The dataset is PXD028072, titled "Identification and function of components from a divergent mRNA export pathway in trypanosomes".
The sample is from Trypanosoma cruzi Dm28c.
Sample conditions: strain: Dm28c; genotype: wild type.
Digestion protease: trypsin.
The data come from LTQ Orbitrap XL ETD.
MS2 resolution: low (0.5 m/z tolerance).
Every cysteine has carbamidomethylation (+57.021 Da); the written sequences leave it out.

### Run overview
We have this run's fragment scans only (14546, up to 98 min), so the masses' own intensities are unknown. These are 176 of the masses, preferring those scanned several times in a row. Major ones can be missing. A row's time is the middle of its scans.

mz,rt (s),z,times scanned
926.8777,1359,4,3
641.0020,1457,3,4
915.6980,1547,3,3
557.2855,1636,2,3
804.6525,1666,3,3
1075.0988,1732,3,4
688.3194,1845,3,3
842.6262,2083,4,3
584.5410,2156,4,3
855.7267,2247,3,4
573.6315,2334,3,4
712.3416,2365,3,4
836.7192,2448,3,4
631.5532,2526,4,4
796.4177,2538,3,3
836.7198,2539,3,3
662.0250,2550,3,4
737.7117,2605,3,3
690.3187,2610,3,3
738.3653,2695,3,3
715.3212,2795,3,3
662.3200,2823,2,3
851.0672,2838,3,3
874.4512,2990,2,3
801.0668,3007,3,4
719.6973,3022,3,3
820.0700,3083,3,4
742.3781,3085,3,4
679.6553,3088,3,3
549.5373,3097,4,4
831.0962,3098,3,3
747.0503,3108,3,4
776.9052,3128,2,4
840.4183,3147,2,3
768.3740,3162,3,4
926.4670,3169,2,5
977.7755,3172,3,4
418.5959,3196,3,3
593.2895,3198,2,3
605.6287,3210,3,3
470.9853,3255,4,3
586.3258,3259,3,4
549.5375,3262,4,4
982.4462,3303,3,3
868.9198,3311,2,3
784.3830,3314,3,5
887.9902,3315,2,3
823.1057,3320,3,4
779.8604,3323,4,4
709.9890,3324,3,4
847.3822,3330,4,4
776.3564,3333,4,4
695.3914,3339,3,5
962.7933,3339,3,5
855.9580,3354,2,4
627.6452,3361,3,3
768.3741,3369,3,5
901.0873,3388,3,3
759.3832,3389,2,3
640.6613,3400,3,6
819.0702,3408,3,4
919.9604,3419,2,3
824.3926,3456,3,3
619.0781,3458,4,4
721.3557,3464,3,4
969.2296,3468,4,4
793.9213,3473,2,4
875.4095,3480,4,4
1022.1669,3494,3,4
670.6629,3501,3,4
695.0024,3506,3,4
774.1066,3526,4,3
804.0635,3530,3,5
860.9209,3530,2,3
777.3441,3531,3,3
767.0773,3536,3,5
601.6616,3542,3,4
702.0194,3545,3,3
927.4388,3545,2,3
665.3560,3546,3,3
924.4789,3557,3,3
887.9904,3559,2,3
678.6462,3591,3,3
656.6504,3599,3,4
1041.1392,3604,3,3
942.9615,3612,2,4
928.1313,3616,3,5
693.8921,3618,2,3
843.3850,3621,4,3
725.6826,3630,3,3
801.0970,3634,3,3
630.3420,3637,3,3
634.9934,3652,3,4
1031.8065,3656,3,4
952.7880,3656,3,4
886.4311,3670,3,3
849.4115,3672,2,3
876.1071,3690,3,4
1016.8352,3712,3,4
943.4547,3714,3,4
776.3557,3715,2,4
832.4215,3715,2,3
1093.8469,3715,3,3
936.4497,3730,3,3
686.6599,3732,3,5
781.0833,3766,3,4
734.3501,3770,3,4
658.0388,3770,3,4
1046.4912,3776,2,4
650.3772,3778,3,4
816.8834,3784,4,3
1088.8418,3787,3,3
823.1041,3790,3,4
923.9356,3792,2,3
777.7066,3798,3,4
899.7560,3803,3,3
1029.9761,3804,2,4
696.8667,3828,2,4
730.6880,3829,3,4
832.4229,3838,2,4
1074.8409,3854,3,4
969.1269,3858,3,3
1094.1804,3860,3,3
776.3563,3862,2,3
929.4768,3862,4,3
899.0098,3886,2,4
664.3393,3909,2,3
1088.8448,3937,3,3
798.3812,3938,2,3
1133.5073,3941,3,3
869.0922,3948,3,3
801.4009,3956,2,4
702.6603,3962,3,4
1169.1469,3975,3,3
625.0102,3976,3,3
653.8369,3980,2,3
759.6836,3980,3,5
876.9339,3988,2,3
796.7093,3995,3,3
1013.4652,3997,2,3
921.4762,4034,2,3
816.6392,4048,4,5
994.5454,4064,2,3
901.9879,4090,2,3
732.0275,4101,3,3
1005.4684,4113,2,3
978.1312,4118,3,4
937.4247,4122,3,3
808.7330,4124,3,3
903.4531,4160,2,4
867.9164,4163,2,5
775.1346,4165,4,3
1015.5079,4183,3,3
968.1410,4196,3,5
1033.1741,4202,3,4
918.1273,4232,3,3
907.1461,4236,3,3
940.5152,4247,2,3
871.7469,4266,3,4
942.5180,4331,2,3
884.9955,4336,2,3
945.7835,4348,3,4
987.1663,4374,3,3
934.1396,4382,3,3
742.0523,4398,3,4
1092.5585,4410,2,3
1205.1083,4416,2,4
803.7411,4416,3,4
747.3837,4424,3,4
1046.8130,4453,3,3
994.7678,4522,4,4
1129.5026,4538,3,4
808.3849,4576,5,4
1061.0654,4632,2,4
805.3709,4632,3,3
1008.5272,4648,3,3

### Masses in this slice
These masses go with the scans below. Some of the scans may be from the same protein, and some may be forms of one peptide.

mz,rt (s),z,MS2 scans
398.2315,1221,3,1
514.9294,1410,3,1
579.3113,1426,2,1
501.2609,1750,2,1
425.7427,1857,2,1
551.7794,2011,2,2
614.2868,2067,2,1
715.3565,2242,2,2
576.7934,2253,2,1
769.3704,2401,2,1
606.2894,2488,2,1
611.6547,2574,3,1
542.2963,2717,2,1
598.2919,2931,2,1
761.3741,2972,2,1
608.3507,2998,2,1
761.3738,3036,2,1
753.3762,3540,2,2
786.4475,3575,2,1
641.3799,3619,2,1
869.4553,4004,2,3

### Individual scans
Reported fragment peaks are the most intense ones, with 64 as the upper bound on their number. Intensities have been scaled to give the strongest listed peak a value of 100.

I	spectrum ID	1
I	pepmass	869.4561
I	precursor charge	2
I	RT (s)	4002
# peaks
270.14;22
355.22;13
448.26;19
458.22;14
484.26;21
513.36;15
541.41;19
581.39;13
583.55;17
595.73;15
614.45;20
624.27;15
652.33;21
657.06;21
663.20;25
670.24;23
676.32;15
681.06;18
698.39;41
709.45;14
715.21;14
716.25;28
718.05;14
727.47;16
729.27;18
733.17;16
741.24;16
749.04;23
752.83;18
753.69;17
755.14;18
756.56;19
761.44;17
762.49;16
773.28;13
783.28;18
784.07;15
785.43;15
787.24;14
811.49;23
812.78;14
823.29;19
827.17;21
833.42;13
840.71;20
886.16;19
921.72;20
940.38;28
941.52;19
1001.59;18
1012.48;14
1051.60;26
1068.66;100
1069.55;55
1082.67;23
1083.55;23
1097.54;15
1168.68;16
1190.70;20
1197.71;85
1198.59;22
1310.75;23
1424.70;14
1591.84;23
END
Sequence: ADGALLEGAELQFYLK (near certain, 99%)
From: 40S ribosomal protein S8 (TCDM_07254, V5BJK3)
Peaks accounted for: 1068.66 y9, 1197.71 y10, 1069.55 y9 13C, 698.39 y5, 1051.60 y9-NH3, 1591.84 b15, 811.49 y6, 670.24 b7, 1310.75 y11, 1198.59 y10 13C, 652.33 b7-H2O, 541.41 b6, 1168.68 b12, 727.47 b8, 513.36 a6, 709.45 b8-H2O

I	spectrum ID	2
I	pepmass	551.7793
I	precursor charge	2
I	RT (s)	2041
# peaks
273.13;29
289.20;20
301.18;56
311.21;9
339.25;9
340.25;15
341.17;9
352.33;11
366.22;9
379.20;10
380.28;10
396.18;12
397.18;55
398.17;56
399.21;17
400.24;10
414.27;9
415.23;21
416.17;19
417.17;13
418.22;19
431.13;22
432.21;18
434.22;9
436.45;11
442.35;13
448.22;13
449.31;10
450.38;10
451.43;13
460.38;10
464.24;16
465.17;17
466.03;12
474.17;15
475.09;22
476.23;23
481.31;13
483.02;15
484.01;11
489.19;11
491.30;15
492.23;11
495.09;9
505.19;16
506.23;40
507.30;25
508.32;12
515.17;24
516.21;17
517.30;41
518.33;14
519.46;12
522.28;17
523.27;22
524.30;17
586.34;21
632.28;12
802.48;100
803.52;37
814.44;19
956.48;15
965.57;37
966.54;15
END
Sequence: HYGIDIDAAK (toss-up, 50%); or HYGIDLDAAK (toss-up, 50%)
Leucine and isoleucine cannot be told apart here.
From: 40S ribosomal protein S8 (TCDM_07254, V5BJK3)
Fragments explained for the first candidate: 802.48 y8, 301.18 b2, 517.30 y5, 965.57 y9, 803.52 y8 13C, 273.13 a2, 586.34 b5, 289.20 y3, 814.44 b7, 966.54 y9 13C, 956.48 b9, 340.25 b3-H2O, 518.33 y5 13C, 632.28 y6

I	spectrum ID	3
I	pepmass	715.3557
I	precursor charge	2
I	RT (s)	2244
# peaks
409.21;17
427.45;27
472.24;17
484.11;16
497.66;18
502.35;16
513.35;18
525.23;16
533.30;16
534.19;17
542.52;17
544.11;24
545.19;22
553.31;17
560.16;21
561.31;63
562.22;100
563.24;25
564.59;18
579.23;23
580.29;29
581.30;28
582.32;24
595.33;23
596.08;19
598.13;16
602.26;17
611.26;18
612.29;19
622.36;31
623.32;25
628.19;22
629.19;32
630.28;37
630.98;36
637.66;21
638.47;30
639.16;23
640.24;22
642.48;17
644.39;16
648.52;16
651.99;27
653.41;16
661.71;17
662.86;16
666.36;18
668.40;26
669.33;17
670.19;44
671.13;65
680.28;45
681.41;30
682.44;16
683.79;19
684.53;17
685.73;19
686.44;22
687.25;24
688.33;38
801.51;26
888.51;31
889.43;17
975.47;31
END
Sequence: GIVGGASSSNYYVR (very likely, 90%)
From: Putative proteasome regulatory ATPase subunit 3 (Tcc1l8.3, Q8T2Y8)
Peaks accounted for: 630.28 y12++, 629.19 b8, 888.51 y7, 975.47 y8, 801.51 y6, 889.43 y7 13C

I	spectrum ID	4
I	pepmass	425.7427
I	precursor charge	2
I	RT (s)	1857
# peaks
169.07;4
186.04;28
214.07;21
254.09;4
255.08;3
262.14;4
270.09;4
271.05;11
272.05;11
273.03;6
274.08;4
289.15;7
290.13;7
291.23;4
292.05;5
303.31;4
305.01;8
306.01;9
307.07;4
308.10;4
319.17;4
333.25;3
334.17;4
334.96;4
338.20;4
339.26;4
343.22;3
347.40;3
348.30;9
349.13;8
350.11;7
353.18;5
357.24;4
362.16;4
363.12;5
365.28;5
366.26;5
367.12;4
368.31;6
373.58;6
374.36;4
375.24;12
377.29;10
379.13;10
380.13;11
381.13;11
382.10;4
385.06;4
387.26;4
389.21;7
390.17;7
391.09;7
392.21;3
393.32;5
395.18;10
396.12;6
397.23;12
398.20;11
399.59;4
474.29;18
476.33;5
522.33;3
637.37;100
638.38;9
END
Sequence: NVYVISR (near certain, 98%)
From: H(+)-exporting diphosphatase (TCDM_04844, V5BFF6)
Peaks accounted for: 637.37 y5, 186.04 a2, 214.07 b2, 474.29 y4, 375.24 y3, 377.29 b3, 638.38 y5 13C, 476.33 b4, 357.24 y3-H2O, 262.14 y2

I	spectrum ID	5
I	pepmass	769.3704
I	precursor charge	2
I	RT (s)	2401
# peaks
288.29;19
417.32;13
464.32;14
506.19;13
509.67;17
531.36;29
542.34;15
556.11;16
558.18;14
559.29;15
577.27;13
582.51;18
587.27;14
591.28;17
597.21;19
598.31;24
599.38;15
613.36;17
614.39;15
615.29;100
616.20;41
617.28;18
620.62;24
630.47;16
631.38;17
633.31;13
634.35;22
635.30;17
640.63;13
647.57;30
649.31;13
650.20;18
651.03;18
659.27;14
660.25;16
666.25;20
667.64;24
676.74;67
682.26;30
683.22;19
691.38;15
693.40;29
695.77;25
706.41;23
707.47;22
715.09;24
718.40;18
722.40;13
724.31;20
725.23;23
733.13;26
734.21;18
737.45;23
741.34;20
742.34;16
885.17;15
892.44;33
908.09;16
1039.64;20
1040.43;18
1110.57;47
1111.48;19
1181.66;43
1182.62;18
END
Sequence: SVGLAAM(ox)DM(ox)VNEIR (near certain, 99%)
From: H(+)-exporting diphosphatase (TCDM_04844, V5BFF6)
Peaks accounted for: 676.74 y12++, 1110.57 y9, 1181.66 y10, 892.44 y7, 531.36 y4, 1039.64 y8, 1111.48 y9 13C, 288.29 y2, 1182.62 y10 13C, 591.28 y10++, 613.36 y5-NH3, 630.47 y5, 417.32 y3

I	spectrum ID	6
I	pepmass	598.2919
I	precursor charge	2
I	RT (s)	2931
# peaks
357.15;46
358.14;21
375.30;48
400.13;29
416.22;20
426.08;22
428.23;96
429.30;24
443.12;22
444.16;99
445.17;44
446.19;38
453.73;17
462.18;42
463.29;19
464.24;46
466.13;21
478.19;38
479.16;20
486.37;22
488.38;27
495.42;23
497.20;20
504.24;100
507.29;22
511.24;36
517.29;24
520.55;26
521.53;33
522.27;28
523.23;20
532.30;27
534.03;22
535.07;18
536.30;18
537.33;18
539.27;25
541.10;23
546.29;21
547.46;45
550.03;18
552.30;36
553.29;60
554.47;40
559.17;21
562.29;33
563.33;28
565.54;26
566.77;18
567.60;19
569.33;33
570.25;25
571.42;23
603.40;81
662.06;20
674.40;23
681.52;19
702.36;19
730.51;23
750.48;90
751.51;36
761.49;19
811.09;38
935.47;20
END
Sequence: EMNAFVESLR (near certain, 99%)
From: Dynamin-like protein (TCDM_12808, V5CK09)
Peaks accounted for: 504.24 y4, 428.23 b4-H2O, 750.48 y6, 603.40 y5, 375.30 y3, 357.15 b3-H2O, 751.51 y6 13C, 429.30 b4-H2O 13C, 674.40 b6-H2O, 534.03 y9++, 935.47 y8

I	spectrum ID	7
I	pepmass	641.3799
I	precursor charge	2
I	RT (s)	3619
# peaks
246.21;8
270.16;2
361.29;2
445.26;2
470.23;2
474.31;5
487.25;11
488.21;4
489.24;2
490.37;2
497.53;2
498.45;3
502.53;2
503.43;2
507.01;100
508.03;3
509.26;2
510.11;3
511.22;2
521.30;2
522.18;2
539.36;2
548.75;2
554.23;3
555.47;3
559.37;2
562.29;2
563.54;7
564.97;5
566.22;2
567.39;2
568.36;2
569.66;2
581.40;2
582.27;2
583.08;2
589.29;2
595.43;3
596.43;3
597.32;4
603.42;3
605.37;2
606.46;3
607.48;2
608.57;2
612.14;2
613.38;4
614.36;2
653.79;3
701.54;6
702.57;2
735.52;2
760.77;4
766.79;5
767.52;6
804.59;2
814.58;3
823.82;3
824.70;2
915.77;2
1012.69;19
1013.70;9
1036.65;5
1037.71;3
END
Sequence: VGIPTINILDAR (near certain, 99%)
From: H(+)-exporting diphosphatase (TCDM_04844, V5BFF6)
Peaks accounted for: 507.01 y9++, 1012.69 y9, 1013.70 y9 13C, 246.21 y2, 701.54 y6, 1036.65 b10, 474.31 y4, 814.58 y7, 1037.71 b10 13C, 361.29 y3, 581.40 b6, 270.16 b3, 702.57 y6 13C

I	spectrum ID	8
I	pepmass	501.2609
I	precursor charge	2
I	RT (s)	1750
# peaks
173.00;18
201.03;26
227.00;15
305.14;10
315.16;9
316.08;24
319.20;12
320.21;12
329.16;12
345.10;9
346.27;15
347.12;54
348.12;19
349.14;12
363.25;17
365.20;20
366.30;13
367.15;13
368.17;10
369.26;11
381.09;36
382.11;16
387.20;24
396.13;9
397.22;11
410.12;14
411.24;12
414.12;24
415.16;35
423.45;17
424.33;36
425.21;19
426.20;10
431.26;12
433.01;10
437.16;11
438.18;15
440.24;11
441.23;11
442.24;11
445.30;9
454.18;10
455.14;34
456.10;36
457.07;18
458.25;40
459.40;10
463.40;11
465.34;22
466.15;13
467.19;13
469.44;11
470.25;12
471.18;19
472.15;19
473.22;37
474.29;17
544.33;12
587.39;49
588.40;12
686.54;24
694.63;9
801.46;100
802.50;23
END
Sequence: AEDVEPTLK (near certain, 99%)
From: H(+)-exporting diphosphatase (TCDM_04844, V5BFF6)
Peaks accounted for: 801.46 y7, 587.39 y5, 458.25 y4, 415.16 b4, 201.03 b2, 316.08 b3, 802.50 y7 13C, 173.00 a2, 588.40 y5 13C, 441.23 y4-NH3, 440.24 y4-H2O, 459.40 y4 13C

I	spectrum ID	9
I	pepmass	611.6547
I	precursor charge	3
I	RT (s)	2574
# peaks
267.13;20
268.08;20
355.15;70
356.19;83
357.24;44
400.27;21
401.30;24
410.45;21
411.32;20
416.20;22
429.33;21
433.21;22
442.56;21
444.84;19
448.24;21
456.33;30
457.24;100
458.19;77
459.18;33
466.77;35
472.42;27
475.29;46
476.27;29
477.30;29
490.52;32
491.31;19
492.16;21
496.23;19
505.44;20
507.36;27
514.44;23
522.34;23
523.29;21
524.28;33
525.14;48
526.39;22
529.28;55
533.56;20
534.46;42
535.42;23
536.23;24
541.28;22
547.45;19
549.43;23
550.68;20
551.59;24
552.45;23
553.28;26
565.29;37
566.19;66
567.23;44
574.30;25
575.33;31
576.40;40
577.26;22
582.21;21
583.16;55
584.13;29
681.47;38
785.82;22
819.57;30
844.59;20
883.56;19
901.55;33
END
Sequence: GSPQHAAAVIGDTVGDPLK (very likely, 90%)
From: H(+)-exporting diphosphatase (TCDM_04844, V5BFF6)
Peaks accounted for: 529.28 y5, 681.47 b15++, 466.77 b10++, 901.55 y9, 819.57 b9, 507.36 b5, 472.42 y4, 410.45 b9++

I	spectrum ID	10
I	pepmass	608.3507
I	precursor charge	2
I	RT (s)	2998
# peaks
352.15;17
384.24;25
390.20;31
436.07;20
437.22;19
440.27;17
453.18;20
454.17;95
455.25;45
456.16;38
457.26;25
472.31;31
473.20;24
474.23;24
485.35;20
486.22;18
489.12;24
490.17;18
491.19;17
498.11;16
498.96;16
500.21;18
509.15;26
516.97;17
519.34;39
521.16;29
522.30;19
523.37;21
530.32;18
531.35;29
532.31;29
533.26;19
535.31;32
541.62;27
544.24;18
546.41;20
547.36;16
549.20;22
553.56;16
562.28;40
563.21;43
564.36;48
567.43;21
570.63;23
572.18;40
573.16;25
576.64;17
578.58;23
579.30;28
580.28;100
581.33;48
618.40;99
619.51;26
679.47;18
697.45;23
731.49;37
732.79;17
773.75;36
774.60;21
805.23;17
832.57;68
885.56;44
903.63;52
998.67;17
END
Sequence: GAALATLVETAAK (near certain, 99%)
From: Uncharacterized protein (TCDM_04378, V5BR17)
Peaks accounted for: 618.40 y6, 832.57 y8, 903.63 y9, 519.34 y5, 731.49 y7, 390.20 y4, 619.51 y6 13C, 384.24 b5, 697.45 b8, 485.35 b6, 679.47 b8-H2O, 998.67 b11 or y10-H2O

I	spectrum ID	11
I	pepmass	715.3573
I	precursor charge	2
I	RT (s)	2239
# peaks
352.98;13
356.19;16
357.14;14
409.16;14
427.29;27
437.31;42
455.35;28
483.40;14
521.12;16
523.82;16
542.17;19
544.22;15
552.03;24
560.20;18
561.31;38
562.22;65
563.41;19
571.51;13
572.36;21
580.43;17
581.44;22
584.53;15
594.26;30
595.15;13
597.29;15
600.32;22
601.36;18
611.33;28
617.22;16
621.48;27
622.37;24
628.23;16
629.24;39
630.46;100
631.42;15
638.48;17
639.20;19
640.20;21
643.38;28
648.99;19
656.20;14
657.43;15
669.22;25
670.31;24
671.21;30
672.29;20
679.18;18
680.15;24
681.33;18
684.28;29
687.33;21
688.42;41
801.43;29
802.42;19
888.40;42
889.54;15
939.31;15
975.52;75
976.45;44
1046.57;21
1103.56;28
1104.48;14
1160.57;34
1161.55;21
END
The same precursor as scan 3 and at about the same time. Shared peaks include that scan's b8, y6, y7, y8 and y12++.
Sequence: GIVGGASSSNYYVR (near certain, 99%)
From: Putative proteasome regulatory ATPase subunit 3 (Tcc1l8.3, Q8T2Y8)
Peaks accounted for: 630.46 y12++, 975.52 y8, 976.45 y8 13C, 437.31 y3, 888.40 y7, 629.24 b8, 1160.57 y11, 801.43 y6, 455.35 b6, 1103.56 y10, 611.33 b8-H2O, 427.29 a6, 600.32 y4, 1046.57 y9, 1161.55 y11 13C, 802.42 y6 13C, 356.19 a5, 523.82 y9++, 889.54 y7 13C, 1104.48 y10 13C

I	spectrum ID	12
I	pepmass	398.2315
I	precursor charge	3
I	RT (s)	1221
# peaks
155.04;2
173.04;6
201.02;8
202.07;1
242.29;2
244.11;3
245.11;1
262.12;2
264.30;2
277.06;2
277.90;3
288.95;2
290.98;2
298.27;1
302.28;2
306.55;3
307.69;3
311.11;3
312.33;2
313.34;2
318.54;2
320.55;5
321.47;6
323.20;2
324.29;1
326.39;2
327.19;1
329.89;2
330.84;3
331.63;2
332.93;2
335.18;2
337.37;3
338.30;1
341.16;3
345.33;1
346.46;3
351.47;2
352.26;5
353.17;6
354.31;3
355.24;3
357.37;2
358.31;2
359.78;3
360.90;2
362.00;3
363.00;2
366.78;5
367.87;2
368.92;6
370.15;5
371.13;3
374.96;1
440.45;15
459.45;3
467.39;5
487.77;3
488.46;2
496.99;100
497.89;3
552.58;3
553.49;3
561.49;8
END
Sequence: AELGRLPAHTK (near certain, 99%)
From: 40S ribosomal protein S8 (TCDM_07254, V5BJK3)
Peaks accounted for: 496.99 y9++, 440.45 y8++, 201.02 b2, 561.49 y10++

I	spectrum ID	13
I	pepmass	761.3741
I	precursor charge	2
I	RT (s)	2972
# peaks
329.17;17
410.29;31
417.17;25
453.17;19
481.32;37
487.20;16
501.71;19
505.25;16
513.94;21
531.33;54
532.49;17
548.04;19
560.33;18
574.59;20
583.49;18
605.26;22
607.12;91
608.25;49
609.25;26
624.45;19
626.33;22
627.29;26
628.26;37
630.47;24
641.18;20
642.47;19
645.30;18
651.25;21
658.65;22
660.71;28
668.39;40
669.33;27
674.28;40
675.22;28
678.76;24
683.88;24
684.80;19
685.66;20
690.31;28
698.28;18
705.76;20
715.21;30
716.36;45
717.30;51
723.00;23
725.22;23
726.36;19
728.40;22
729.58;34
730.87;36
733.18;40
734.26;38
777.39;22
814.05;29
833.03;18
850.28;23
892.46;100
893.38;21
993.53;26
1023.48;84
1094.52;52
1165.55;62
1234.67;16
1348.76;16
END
Against scan 5, the neutral mass is about 15.99 Da lighter. The peaks in common include that scan's y3, y4, y5 and y7. Moved by the same mass, divided by the ion's charge: that scan's y8 to 1023.48, y9 to 1094.52, y10 to 1165.55, y10++ to 583.49, y12++ to 668.39.
Sequence: SVGLAAMDM(ox)VNEIR (near certain, 98%)
From: H(+)-exporting diphosphatase (TCDM_04844, V5BFF6)
Peaks accounted for: 892.46 y7, 1023.48 y8, 1165.55 y10, 531.33 y4, 1094.52 y9, 668.39 y12++, 481.32 b6-H2O, 410.29 b5-H2O, 417.17 y3, 630.47 y5, 777.39 y6, 893.38 y7 13C, 548.04 y9++, 583.49 y10++, 532.49 y4 13C, 329.17 a4, 1234.67 b12

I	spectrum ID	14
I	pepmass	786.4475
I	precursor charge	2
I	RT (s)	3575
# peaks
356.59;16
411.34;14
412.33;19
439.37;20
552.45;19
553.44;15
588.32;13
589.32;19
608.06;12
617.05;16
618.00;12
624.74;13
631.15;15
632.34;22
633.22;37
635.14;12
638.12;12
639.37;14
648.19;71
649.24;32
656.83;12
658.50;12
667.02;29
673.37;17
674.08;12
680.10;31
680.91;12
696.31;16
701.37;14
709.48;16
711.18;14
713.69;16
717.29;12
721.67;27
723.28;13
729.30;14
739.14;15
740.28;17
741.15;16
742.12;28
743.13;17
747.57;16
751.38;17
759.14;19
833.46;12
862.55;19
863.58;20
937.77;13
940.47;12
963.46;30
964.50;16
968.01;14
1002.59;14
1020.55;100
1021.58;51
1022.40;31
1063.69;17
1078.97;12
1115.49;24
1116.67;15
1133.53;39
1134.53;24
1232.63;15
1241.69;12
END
Sequence: LLLVIGTDTDEALAK (near certain, 98%)
From: Uncharacterized protein (TCDM_04378, V5BR17)
Peaks accounted for: 1020.55 y10, 1021.58 y10 13C, 1133.53 y11, 963.46 y9, 1134.53 y11 13C, 439.37 b4, 862.55 y8, 552.45 b5, 673.37 y13++, 964.50 y9 13C, 617.05 y12++, 1232.63 y12, 411.34 a4, 1241.69 b12

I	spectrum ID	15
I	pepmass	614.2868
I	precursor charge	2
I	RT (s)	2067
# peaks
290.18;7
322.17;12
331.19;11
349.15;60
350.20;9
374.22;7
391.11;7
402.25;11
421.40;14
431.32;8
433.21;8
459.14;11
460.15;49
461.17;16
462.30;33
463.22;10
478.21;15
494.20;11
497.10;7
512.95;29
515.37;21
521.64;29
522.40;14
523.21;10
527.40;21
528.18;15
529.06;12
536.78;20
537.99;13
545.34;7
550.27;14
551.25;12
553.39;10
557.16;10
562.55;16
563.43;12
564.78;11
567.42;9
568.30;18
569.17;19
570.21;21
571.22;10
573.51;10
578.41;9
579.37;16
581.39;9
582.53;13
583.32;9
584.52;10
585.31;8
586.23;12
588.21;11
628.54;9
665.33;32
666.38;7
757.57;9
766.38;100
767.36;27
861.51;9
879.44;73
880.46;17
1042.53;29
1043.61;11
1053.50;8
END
Sequence: NAYLTDEVM(ox)R (near certain, 99%)
From: H(+)-exporting diphosphatase (TCDM_04844, V5BFF6)
Peaks accounted for: 766.38 y6, 879.44 y7, 349.15 b3, 462.30 b4, 665.33 y5, 1042.53 y8, 767.36 y6 13C, 880.46 y7 13C, 421.40 y3, 550.27 y4, 322.17 y2, 1043.61 y8 13C, 331.19 b3-H2O, 463.22 b4 13C, 350.20 b3 13C, 431.32 y7-H2O++, 1053.50 b9, 666.38 y5 13C, 545.34 b5-H2O

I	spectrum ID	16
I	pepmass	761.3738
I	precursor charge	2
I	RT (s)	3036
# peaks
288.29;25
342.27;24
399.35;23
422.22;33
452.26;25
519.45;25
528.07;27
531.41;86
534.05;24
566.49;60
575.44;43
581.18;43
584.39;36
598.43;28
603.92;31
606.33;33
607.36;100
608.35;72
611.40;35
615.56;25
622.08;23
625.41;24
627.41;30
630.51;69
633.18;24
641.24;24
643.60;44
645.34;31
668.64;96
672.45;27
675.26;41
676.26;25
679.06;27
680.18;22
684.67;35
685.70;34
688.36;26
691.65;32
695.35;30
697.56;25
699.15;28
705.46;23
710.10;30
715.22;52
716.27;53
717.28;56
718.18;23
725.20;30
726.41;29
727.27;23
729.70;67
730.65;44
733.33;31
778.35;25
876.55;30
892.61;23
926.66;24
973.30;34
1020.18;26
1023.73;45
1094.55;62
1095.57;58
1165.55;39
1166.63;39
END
The same precursor as scan 13. A modification may sit on another residue here, which would move the fragments between the two sites. Shared peaks include that scan's y4, y5, y8, y9, y10 and y12++.
Sequence: SVGLAAM(ox)DMVNEIR (likely, 65%); or SVGLAAMDM(ox)VNEIR (long shot, 30%)
Too few site-determining ions to place the modification firmly.
From: H(+)-exporting diphosphatase (TCDM_04844, V5BFF6)
Fragments explained for the first candidate: 668.64 y12++, 531.41 y4, 630.51 y5, 1094.55 y9, 1023.73 y8, 1165.55 y10, 876.55 y7, 288.29 y2, 399.35 y3-H2O, 892.61 b9

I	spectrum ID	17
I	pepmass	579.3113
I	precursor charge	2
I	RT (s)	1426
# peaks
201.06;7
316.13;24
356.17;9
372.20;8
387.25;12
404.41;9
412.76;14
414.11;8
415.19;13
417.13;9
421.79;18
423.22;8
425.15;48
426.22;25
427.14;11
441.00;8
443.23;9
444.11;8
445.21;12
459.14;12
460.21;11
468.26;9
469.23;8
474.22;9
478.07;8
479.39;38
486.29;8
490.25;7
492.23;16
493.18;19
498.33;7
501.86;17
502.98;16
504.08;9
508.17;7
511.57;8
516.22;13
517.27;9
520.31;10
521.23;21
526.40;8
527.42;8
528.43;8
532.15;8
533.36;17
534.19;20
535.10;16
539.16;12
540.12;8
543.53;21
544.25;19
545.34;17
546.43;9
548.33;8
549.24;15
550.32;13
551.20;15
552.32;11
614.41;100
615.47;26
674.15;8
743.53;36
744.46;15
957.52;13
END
Relative to scan 8, this peptide measures about 156.10 Da heavier. The peaks in common include scan 8's b2, b3 and b4. Shifted by that mass: scan 8's y4 to 614.41 (y5 here), y5 to 743.53 (y6 here), y7 to 957.52 (y8 here).
Sequence: AEDVEPTLKR (near certain, 99%)
From: H(+)-exporting diphosphatase (TCDM_04844, V5BFF6)
Peaks accounted for: 614.41 y5, 479.39 y8++, 743.53 y6, 615.47 y5 13C, 316.13 b3, 544.25 b5, 421.79 y7++, 744.46 y6 13C, 957.52 y8, 415.19 b4, 387.25 a4, 372.20 y6++, 201.06 b2

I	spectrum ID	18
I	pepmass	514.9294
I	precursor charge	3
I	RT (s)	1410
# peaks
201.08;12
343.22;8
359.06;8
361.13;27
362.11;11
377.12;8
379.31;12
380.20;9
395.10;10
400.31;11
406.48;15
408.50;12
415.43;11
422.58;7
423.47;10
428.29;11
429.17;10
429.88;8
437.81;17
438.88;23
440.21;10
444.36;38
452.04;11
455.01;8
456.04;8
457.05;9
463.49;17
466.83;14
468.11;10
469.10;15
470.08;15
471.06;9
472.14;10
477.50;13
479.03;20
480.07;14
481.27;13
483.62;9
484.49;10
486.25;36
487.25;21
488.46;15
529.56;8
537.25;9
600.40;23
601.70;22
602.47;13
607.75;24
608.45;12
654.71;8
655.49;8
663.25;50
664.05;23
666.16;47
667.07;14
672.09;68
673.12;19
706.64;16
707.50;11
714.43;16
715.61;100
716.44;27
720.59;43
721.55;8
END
Sequence: LSQKEGDANNPLEK (near certain, 99%)
From: H(+)-exporting diphosphatase (TCDM_04844, V5BFF6)
Peaks accounted for: 715.61 y13++, 672.09 y12++, 486.25 y4, 607.75 y11++, 600.40 y5, 714.43 y6, 201.08 b2, 415.43 b8++, 529.56 b10++

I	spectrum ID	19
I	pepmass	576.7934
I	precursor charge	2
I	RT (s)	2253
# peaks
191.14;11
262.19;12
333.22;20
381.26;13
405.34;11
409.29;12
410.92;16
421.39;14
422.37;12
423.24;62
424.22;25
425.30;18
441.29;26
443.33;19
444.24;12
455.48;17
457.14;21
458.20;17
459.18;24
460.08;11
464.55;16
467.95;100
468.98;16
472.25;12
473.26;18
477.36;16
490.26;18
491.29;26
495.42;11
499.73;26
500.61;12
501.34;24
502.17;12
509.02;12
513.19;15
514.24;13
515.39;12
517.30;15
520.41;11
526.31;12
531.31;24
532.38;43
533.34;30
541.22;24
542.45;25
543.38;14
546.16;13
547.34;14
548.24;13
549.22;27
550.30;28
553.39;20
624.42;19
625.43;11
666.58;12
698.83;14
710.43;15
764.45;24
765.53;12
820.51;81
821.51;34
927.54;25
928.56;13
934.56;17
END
Sequence: AFNPVASYQR (likely, 70%); or something else (long shot, 30%)
From: Uncharacterized protein (TCDM_04378, V5BR17), if the peptide is right
Peaks accounted for: 467.95 y8++, 820.51 y7, 532.38 y9-H2O++, 821.51 y7 13C, 333.22 b3, 553.39 y4, 624.42 y5, 934.56 y8, 410.92 y7++, 191.14 a2

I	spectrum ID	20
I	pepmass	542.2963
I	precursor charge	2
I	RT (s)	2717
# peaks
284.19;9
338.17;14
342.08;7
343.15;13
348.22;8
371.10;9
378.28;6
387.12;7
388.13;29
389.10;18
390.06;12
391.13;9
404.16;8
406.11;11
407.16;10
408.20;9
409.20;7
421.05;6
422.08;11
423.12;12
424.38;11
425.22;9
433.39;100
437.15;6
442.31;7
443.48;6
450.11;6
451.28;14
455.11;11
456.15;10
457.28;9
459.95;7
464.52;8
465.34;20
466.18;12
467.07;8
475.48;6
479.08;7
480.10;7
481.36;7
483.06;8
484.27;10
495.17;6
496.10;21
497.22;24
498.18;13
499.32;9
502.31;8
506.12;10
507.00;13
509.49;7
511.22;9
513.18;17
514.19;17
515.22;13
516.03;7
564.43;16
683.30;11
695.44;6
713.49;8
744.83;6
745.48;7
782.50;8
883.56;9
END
Sequence: ISTSMILYR (near certain, 99%)
From: Uncharacterized protein (TCDM_04378, V5BR17)
Peaks accounted for: 433.39 y3-H2O or y7-H2O++, 564.43 y4, 338.17 y2, 451.28 y3, 883.56 y7, 284.19 b3-H2O, 371.10 b4-H2O, 348.22 y5++, 502.31 b5-H2O, 782.50 y6, 442.31 y7++, 695.44 y5

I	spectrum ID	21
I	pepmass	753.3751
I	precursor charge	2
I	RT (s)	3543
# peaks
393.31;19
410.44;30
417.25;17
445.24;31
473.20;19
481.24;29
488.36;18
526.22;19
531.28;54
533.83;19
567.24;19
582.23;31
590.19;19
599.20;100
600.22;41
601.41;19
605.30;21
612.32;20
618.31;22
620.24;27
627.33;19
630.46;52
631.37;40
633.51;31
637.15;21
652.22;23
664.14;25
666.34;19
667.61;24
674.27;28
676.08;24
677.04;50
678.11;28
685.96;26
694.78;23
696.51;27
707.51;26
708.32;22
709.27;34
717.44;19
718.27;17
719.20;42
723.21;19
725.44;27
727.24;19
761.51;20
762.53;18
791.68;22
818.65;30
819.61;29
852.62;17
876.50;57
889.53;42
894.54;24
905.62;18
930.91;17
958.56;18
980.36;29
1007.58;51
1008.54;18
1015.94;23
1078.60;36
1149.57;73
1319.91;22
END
Relative to scan 13, the neutral mass is about 16.00 Da lighter. The peaks in common include scan 13's y3 and y4. Moved by the same mass: scan 13's y6 to 761.51, y7 to 876.50, y8 to 1007.58, y9 to 1078.60, y10 to 1149.57.
Sequence: SVGLAAMDMVNEIR (near certain, 99%)
From: H(+)-exporting diphosphatase (TCDM_04844, V5BFF6)
Peaks accounted for: 1149.57 y10, 876.50 y7, 531.28 y4, 630.46 y5 or b7, 1007.58 y8, 1078.60 y9, 761.51 y6, 717.44 a8, 1008.54 y8 13C, 417.25 y3

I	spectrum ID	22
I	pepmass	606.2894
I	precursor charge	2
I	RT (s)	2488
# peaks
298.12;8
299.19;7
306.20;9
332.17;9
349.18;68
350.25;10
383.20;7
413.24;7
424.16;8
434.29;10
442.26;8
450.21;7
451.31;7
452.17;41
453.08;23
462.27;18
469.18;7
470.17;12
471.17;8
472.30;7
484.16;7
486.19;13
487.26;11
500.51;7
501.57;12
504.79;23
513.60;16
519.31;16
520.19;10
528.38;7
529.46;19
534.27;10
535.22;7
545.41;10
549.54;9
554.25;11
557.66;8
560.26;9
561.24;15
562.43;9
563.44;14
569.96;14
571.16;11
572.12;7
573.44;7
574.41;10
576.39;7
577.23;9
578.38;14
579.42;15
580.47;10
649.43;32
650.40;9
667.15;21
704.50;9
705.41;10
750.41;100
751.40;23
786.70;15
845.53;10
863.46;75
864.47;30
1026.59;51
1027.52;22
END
Relative to scan 15, this peptide measures about 15.99 Da lighter. Recurring here: scan 15's b3 and b4. Shifted by that mass: scan 15's y2 to 306.20, y4 to 534.27, y5 to 649.43, y6 to 750.41, y7 to 863.46.
Sequence: NAYLTDEVMR (near certain, 99%)
From: H(+)-exporting diphosphatase (TCDM_04844, V5BFF6)
Peaks accounted for: 750.41 y6, 863.46 y7, 349.18 b3, 1026.59 y8, 649.43 y5, 864.47 y7 13C, 751.40 y6 13C, 1027.52 y8 13C, 462.27 b4, 563.44 b5, 545.41 b5-H2O, 434.29 a4, 534.27 y4, 350.25 b3 13C, 306.20 y2, 650.40 y5 13C, 332.17 b3-NH3, 549.54 y9++

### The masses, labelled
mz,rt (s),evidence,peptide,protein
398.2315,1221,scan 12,AELGRLPAHTK,40S ribosomal protein S8 (V5BJK3)
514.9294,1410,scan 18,LSQKEGDANNPLEK,H(+)-exporting diphosphatase (V5BFF6)
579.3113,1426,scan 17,AEDVEPTLKR,H(+)-exporting diphosphatase (V5BFF6)
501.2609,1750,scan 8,AEDVEPTLK,H(+)-exporting diphosphatase (V5BFF6)
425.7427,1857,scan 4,NVYVISR,H(+)-exporting diphosphatase (V5BFF6)
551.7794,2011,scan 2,HYGIDIDAAK (I or L uncertain),40S ribosomal protein S8 (V5BJK3)
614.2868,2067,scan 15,NAYLTDEVM(ox)R,H(+)-exporting diphosphatase (V5BFF6)
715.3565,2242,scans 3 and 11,GIVGGASSSNYYVR,Tcc1l8.3
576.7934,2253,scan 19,AFNPVASYQR (uncertain),"Uncharacterized protein (V5BR17), if the peptide is right"
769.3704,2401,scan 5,SVGLAAM(ox)DM(ox)VNEIR,H(+)-exporting diphosphatase (V5BFF6)
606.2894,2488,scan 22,NAYLTDEVMR,H(+)-exporting diphosphatase (V5BFF6)
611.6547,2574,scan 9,GSPQHAAAVIGDTVGDPLK,H(+)-exporting diphosphatase (V5BFF6)
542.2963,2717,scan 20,ISTSMILYR,Uncharacterized protein (V5BR17)
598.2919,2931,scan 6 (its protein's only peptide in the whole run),EMNAFVESLR,Dynamin-like protein (V5CK09) (rests on one peptide)
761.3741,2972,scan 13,SVGLAAMDM(ox)VNEIR,H(+)-exporting diphosphatase (V5BFF6)
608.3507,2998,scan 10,GAALATLVETAAK,Uncharacterized protein (V5BR17)
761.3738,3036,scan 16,SVGLAAM(ox)DMVNEIR (site uncertain),H(+)-exporting diphosphatase (V5BFF6)
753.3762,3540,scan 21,SVGLAAMDMVNEIR,H(+)-exporting diphosphatase (V5BFF6)
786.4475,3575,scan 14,LLLVIGTDTDEALAK,Uncharacterized protein (V5BR17)
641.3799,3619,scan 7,VGIPTINILDAR,H(+)-exporting diphosphatase (V5BFF6)
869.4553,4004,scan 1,ADGALLEGAELQFYLK,40S ribosomal protein S8 (V5BJK3)

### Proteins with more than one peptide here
- Scans 1, 2 and 12: 3 peptides of 40S ribosomal protein S8 (TCDM_07254, V5BJK3). These scans cover residues 62-72, 151-160 and 234-249 of its 256 residues.
- Scans 4, 5, 7, 8, 9, 13, 15, 16, 17, 18, 21 and 22: 8 peptides of H(+)-exporting diphosphatase (TCDM_04844, V5BFF6). These scans cover residues 44-57, 112-128, 407-416, 612-623, 645-658 and 758-776 of its 814 residues.
- Scans 10, 14 and 20: 3 peptides of Uncharacterized protein (TCDM_04378, V5BR17). These scans cover residues 255-263, 393-405 and 477-491 of its 532 residues. Scan 19 may belong here too.